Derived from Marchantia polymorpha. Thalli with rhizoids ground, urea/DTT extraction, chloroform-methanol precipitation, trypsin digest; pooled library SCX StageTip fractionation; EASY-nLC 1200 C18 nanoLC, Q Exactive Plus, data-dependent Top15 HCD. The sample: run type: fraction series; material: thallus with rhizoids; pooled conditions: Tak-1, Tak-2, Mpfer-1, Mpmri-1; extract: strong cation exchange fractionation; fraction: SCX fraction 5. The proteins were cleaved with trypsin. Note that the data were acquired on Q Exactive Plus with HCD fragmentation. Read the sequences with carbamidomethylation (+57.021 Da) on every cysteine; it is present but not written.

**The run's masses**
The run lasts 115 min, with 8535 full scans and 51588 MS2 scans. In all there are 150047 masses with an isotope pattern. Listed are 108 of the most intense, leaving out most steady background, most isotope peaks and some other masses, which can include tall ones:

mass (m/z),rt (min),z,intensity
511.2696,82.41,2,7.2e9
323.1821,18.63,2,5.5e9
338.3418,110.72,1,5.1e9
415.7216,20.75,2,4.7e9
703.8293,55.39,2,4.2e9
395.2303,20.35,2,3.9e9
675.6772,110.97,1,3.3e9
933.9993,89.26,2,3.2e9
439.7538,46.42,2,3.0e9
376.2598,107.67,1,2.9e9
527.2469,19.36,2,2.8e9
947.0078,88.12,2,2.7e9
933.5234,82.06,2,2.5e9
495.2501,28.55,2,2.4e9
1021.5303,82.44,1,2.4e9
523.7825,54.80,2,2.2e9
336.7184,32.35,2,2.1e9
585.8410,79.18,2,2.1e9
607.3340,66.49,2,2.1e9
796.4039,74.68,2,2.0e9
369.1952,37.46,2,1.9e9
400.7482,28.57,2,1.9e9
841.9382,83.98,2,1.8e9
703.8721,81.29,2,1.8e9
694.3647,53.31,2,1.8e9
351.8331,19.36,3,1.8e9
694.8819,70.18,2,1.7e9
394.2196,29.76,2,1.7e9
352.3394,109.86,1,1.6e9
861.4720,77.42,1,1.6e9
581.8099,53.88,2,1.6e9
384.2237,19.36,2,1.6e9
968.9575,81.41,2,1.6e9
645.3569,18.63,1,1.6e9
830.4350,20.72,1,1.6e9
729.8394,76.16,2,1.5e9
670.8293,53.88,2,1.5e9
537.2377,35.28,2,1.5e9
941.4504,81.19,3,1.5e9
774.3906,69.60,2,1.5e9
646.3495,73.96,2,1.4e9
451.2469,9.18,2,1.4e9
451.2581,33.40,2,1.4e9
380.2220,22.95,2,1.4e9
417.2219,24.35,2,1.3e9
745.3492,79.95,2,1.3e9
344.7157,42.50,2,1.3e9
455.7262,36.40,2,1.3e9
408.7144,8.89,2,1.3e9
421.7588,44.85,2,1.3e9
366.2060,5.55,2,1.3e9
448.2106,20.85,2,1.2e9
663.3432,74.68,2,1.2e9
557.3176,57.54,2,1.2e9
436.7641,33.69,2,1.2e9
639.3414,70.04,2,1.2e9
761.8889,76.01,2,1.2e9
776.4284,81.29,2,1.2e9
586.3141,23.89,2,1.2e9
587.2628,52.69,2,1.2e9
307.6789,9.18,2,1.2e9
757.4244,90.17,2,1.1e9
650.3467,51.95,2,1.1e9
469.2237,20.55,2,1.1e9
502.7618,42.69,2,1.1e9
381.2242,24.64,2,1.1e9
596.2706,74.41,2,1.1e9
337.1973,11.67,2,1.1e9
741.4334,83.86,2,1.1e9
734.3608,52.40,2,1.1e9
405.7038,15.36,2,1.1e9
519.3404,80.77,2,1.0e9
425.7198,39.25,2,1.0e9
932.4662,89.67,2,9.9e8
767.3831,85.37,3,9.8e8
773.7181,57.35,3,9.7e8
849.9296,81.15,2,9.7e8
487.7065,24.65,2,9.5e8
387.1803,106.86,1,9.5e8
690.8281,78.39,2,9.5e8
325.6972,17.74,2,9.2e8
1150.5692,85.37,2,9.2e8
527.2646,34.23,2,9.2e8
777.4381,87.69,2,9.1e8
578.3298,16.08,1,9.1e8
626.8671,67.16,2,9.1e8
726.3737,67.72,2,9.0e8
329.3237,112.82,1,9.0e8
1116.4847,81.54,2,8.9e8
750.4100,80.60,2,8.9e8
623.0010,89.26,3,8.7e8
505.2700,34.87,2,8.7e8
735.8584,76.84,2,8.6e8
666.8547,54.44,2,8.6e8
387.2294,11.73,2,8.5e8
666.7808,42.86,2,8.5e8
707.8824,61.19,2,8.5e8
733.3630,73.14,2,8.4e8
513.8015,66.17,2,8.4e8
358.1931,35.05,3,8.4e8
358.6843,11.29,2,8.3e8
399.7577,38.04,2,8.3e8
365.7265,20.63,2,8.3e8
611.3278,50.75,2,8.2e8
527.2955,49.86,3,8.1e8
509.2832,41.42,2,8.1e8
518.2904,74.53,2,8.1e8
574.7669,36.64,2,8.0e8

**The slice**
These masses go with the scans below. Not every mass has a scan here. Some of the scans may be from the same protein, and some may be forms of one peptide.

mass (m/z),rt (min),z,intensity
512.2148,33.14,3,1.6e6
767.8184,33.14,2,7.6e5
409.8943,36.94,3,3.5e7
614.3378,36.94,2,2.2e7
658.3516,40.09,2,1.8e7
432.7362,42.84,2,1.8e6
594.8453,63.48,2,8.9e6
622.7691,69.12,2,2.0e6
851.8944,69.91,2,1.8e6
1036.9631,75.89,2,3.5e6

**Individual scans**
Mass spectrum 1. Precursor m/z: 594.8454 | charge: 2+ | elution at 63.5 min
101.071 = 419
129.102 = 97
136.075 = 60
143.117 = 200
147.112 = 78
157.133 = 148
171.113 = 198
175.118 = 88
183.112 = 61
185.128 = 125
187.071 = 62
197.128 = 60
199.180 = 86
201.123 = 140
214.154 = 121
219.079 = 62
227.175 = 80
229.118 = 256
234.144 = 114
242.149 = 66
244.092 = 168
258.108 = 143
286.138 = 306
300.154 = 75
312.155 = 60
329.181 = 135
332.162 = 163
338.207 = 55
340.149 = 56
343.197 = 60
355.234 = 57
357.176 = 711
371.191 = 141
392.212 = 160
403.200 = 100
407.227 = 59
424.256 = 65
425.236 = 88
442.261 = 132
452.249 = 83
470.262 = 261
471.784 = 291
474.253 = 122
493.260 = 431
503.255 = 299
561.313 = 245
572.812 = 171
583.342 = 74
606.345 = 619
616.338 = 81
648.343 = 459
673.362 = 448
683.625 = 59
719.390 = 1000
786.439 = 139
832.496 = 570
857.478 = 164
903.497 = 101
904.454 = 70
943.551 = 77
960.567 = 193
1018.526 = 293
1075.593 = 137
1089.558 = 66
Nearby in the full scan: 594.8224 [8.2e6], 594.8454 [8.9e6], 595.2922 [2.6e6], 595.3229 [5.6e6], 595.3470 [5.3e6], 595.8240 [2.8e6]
Candidate: LDQLLITSASK 0.99
Source protein: SMP-30/Gluconolactonase/LRE-like region domain-containing protein (AXG93_492s1050, A0A176W3I4)
Explained peaks: 147.11 y1; 234.14 y2; 392.21 y4; 493.26 y5; 606.35 y6; 960.57 y9; 1075.59 y10; 229.12 b2; 357.18 b3; 470.26 b4; 583.34 b5; 129.10 y1-18; 943.55 y9-17; 471.78 y9-18^2; 340.15 b3-17; 452.25 b4-18; 201.12 a2; 329.18 a3; 442.26 a4; 355.23 int QLL; 101.07 imm(Q)

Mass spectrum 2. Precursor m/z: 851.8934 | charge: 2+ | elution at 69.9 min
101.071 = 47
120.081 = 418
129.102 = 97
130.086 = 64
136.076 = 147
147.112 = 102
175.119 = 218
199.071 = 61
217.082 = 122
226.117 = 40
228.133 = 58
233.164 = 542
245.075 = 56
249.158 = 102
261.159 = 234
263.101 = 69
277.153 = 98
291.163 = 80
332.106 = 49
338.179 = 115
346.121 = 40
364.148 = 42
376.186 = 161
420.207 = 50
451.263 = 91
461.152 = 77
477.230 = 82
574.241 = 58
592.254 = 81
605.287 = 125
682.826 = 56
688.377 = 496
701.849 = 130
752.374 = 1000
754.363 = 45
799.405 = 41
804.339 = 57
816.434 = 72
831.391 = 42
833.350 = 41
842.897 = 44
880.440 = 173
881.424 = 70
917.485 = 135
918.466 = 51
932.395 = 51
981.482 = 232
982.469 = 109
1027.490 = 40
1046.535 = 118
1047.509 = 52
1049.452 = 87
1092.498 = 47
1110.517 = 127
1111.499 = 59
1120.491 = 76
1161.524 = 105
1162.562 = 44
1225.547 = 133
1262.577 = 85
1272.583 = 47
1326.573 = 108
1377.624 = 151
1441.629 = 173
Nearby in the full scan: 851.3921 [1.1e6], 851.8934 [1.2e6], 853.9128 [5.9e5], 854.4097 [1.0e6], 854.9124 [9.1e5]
Candidate: LFDTDETQPGM(ox)IYR via the M+1 peak 0.75; or LFDTDETQP(ox)GMIYR via the M+1 peak 0.25
Source protein: SMP-30/Gluconolactonase/LRE-like region domain-containing protein (AXG93_492s1050, A0A176W3I4)
Explained peaks for the leading candidate: 175.12 y1; 338.18 y2; 451.26 y3; 752.37 y6; 880.44 y7; 981.48 y8; 1110.52 y9; 1225.55 y10; 1326.57 y11; 1441.63 y12; 261.16 b2; 376.19 b3; 477.23 b4; 592.25 b5; 688.38 y6-64; 816.43 y7-64; 917.49 y8-64; 1092.50 y9-18; 1377.62 y12-64; 574.24 b5-18; 804.34 b7-18; 932.40 b8-18; 233.16 a2; 199.07 int DT-18; 217.08 int DT; 226.12 int QP; 245.08 int DE; 249.16 int IY-28; 263.10 int FD; 277.15 int IY; 332.11 int DTD; 346.12 int TDE; 364.15 int FDT; 461.15 int DTDE; 101.07 imm(Q); 120.08 imm(F); 136.08 imm(Y)

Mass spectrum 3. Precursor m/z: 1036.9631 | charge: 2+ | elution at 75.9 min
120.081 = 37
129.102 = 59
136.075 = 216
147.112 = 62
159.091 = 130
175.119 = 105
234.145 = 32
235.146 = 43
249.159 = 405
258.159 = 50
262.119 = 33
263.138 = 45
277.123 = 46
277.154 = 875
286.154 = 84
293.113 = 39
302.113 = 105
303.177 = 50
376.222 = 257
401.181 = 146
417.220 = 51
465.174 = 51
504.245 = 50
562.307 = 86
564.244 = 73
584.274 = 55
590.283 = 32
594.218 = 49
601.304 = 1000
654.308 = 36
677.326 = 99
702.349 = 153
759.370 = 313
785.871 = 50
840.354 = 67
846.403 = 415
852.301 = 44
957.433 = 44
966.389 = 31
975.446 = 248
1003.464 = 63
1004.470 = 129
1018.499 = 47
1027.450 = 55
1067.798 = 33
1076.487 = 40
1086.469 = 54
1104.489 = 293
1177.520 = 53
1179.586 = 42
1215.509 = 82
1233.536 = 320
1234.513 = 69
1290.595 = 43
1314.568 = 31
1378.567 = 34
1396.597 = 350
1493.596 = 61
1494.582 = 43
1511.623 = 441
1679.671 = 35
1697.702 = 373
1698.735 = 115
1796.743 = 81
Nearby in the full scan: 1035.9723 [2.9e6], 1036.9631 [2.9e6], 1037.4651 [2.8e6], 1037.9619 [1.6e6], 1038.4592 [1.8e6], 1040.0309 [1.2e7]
Candidate: IYVWDYEEESGTPSNQR 0.99
Source protein: SMP-30/Gluconolactonase/LRE-like region domain-containing protein (AXG93_492s1050, A0A176W3I4)
Explained peaks: 175.12 y1; 303.18 y2; 417.22 y3; 601.30 y5; 702.35 y6; 759.37 y7; 846.40 y8; 975.45 y9; 1104.49 y10; 1233.54 y11; 1396.60 y12; 1511.62 y13; 1697.70 y14; 277.15 b2; 376.22 b3; 562.31 b4; 677.33 b5; 584.27 y5-17; 957.43 y9-18; 1086.47 y10-18; 1494.58 y13-17; 840.35 y14-18^2; 249.16 a2; 235.15 int YV-28; 258.16 int VW-28; 263.14 int YV; 286.15 int VW; 293.11 int YE; 302.11 int WD; 401.18 int VWD; 465.17 int WDY; 564.24 int YVWD; 594.22 int WDYE; 136.08 imm(Y); 159.09 imm(W)

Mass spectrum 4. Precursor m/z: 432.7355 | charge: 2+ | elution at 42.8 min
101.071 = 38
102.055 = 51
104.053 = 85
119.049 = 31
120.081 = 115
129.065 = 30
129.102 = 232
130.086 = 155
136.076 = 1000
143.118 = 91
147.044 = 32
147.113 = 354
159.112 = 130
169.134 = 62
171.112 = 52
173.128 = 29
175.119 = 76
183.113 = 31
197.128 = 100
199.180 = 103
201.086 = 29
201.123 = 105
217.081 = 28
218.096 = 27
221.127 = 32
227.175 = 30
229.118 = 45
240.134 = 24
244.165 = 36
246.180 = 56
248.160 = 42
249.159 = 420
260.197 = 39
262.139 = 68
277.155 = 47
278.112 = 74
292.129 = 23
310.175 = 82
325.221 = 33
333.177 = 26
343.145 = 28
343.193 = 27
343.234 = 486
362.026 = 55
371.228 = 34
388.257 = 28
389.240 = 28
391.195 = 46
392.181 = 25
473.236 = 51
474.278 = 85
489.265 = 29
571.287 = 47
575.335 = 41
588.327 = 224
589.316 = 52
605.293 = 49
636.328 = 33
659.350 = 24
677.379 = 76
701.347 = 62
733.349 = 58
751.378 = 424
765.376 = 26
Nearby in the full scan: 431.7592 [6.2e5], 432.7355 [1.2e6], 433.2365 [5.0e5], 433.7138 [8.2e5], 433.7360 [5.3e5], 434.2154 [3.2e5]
Candidate: IYNMPVK 0.99
Source protein: SMP-30/Gluconolactonase/LRE-like region domain-containing protein (AXG93_492s1050, A0A176W3I4)
Explained peaks: 147.11 y1; 246.18 y2; 343.23 y3; 474.28 y4; 588.33 y5; 751.38 y6; 277.16 b2; 391.20 b3; 129.10 y1-18; 130.09 y1-17; 325.22 y3-18; 571.29 y5-17; 249.16 a2; 169.13 int PV-28; 197.13 int PV; 278.11 int YN; 343.15 int NMP; 104.05 imm(M); 136.08 imm(Y)

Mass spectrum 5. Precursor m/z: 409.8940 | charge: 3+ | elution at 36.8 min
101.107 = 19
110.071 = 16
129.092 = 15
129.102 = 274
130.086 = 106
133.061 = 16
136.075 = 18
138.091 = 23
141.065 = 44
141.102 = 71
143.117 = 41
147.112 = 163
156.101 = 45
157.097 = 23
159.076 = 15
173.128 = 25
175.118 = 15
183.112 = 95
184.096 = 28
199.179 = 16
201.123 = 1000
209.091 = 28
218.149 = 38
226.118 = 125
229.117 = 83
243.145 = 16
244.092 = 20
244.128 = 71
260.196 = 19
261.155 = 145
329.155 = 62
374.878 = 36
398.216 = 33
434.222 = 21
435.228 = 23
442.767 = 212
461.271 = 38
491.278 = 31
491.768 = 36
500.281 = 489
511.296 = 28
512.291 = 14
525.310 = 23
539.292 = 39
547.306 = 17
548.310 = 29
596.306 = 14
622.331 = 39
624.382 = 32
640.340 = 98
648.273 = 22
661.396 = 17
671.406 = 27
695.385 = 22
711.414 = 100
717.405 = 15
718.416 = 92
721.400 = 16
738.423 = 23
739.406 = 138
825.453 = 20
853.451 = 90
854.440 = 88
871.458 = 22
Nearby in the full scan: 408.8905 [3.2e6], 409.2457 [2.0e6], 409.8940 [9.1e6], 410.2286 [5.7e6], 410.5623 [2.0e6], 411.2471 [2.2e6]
Candidate: DLDGRPITVNK 0.99
Source protein: Uncharacterized protein (AXG93_1175s1590, A0A176VMH6)
Explained peaks: 147.11 y1; 261.16 y2; 461.27 y4; 671.41 y6; 442.77 y8^2; 500.28 y9^2; 229.12 b2; 129.10 y1-18; 130.09 y1-17; 243.15 y2-18; 244.13 y2-17; 491.28 y9-18^2; 491.77 y9-17^2; 548.31 y10-17^2; 201.12 a2; 329.16 int DGR; 101.11 imm(K)

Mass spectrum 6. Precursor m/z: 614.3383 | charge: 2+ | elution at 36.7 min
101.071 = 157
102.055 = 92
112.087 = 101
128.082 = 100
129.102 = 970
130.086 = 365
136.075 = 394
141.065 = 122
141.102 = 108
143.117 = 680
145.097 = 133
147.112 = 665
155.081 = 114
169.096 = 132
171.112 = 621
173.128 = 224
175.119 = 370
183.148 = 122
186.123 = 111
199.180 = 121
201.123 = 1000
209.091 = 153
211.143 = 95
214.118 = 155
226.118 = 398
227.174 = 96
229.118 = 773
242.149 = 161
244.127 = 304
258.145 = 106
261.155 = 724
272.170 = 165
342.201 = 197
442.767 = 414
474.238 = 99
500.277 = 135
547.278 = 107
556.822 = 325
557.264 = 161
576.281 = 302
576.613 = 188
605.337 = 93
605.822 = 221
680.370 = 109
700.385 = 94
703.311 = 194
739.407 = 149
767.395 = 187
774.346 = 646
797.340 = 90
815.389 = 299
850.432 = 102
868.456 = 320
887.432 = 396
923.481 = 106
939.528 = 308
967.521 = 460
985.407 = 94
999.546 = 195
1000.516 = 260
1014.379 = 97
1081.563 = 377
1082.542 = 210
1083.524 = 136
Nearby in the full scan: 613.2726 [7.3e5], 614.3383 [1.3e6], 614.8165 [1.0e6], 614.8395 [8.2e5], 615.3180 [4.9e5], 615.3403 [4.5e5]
Same neutral mass as scan 5, at another charge and at about the same time. Shared peaks include that scan's b2, y1, y2, y8^2 and y9^2.
Candidate: DLDGRPITVNK 0.99
Source protein: Uncharacterized protein (AXG93_1175s1590, A0A176VMH6)
Explained peaks: 147.11 y1; 261.16 y2; 442.77 y8^2; 999.55 y9; 500.28 y9^2; 556.82 y10^2; 229.12 b2; 557.26 b5; 767.40 b7; 868.46 b8; 967.52 b9; 1081.56 b10; 129.10 y1-18; 130.09 y1-17; 244.13 y2-17; 850.43 b8-18; 201.12 a2; 739.41 a7; 939.53 a9; 605.34 precursor-18^2; 605.82 precursor-17^2; 183.15 int PI-28; 186.12 int VN-28; 211.14 int PI; 214.12 int VN; 112.09 imm(R-17)

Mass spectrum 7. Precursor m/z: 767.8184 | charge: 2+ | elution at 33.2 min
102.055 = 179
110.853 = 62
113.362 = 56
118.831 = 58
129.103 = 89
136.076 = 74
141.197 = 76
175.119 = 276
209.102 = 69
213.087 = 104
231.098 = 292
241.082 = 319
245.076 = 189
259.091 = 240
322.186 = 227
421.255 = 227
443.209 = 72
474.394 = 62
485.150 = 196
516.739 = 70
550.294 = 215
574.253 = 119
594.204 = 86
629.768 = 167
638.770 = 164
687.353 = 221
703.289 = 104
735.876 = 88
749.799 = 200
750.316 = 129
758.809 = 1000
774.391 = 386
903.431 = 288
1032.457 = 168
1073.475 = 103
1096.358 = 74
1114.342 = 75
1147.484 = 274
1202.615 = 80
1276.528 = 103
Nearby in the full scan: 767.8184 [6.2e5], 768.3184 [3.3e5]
Candidate: EEEDEESHEVFR 0.99
Source protein: SMP-30/Gluconolactonase/LRE-like region domain-containing protein (AXG93_492s1050, A0A176W3I4)
Explained peaks: 175.12 y1; 322.19 y2; 421.26 y3; 550.29 y4; 687.35 y5; 774.39 y6; 903.43 y7; 1032.46 y8; 516.74 y8^2; 1147.48 y9; 574.25 y9^2; 1276.53 y10; 638.77 y10^2; 703.29 y11^2; 259.09 b2; 443.21 y7-18^2; 629.77 y10-18^2; 241.08 b2-18; 485.15 b4-18; 1096.36 b9-18; 102.06 a1; 231.10 a2; 758.81 precursor-18^2; 245.08 int ED

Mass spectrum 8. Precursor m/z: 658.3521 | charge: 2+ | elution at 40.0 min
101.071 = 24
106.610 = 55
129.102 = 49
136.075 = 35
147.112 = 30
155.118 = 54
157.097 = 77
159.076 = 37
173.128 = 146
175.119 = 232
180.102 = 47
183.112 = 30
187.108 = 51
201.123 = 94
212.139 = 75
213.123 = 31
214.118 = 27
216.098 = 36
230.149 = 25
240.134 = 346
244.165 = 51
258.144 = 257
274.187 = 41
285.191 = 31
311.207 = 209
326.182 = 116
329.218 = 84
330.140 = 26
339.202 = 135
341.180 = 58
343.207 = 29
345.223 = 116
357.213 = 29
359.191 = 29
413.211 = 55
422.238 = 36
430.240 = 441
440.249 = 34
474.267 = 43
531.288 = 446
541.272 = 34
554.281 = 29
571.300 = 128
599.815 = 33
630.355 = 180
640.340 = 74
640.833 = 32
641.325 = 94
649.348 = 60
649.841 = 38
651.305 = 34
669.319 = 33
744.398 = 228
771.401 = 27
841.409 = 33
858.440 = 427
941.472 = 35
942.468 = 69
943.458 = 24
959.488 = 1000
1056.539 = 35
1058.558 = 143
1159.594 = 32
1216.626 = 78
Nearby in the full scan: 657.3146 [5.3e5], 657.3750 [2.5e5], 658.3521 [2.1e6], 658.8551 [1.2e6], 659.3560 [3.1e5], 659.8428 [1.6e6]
Candidate: VGTVTNNVGEAVR 0.99
Source protein: Large ribosomal subunit protein uL1c (AXG93_3569s1030, A0A176WHA1)
Explained peaks: 175.12 y1; 274.19 y2; 345.22 y3; 474.27 y4; 531.29 y5; 630.36 y6; 744.40 y7; 858.44 y8; 959.49 y9; 1058.56 y10; 1159.59 y11; 1216.63 y12; 157.10 b2; 258.14 b3; 357.21 b4; 841.41 y8-17; 941.47 y9-18; 942.47 y9-17; 571.30 y11-18^2; 599.82 y12-18^2; 240.13 b3-18; 339.20 b4-18; 440.25 b5-18; 669.32 b7-17; 129.10 a2; 230.15 a3; 329.22 a4; 649.35 precursor-18^2; 649.84 precursor-17^2; 159.08 int GT; 173.13 int TV-28; 183.11 int TV-18; 201.12 int TV; 214.12 int NV; 216.10 int TN; 330.14 int TNN; 359.19 int GTVT

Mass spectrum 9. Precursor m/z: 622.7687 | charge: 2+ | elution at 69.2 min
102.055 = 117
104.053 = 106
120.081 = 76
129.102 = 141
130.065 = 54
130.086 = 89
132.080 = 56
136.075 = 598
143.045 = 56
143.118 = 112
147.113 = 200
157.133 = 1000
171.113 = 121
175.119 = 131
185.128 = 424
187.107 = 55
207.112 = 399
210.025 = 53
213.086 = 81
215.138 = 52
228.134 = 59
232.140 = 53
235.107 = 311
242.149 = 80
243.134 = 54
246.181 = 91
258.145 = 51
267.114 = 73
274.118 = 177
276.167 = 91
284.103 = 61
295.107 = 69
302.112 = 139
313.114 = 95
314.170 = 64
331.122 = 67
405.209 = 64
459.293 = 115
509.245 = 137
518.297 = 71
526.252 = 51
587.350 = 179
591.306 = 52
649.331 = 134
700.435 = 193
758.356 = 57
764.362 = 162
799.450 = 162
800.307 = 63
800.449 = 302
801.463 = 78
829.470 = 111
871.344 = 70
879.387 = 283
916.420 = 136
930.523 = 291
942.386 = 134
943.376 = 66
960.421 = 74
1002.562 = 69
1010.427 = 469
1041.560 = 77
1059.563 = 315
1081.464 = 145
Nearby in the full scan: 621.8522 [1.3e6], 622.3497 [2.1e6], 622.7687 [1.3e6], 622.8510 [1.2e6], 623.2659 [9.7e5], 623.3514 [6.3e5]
Candidate: YAMDDMLETR 0.99
Source protein: Large ribosomal subunit protein uL1c (AXG93_3569s1030, A0A176WHA1)
Explained peaks: 175.12 y1; 276.17 y2; 405.21 y3; 518.30 y4; 649.33 y5; 764.36 y6; 879.39 y7; 1010.43 y8; 1081.46 y9; 235.11 b2; 207.11 a2; 102.06 imm(E); 104.05 imm(M); 136.08 imm(Y)

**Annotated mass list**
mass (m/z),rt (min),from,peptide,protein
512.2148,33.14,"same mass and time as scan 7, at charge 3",EEEDEESHEVFR,SMP-30/Gluconolactonase/LRE-like region domain-containing protein (A0A176W3I4)
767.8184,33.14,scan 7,EEEDEESHEVFR,SMP-30/Gluconolactonase/LRE-like region domain-containing protein (A0A176W3I4)
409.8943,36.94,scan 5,DLDGRPITVNK,Uncharacterized protein (A0A176VMH6)
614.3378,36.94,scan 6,DLDGRPITVNK,Uncharacterized protein (A0A176VMH6)
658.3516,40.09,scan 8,VGTVTNNVGEAVR,Large ribosomal subunit protein uL1c (A0A176WHA1)
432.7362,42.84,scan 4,IYNMPVK,SMP-30/Gluconolactonase/LRE-like region domain-containing protein (A0A176W3I4)
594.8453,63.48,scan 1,LDQLLITSASK,SMP-30/Gluconolactonase/LRE-like region domain-containing protein (A0A176W3I4)
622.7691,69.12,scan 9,YAMDDMLETR,Large ribosomal subunit protein uL1c (A0A176WHA1)
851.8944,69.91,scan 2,LFDTDETQPGM(ox)IYR via the M+1 peak (site uncertain),SMP-30/Gluconolactonase/LRE-like region domain-containing protein (A0A176W3I4)
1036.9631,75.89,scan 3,IYVWDYEEESGTPSNQR,SMP-30/Gluconolactonase/LRE-like region domain-containing protein (A0A176W3I4)

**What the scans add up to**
- Scans 1, 2, 3, 4 and 7: 5 peptides of SMP-30/Gluconolactonase/LRE-like region domain-containing protein (AXG93_492s1050, A0A176W3I4). These scans cover residues 4-15, 126-139, 179-195, 241-247 and 259-269 of its 327 residues.
- Scans 8 and 9: 2 peptides of Large ribosomal subunit protein uL1c (AXG93_3569s1030, A0A176WHA1). These scans cover residues 568-577 and 905-917 of its 1201 residues.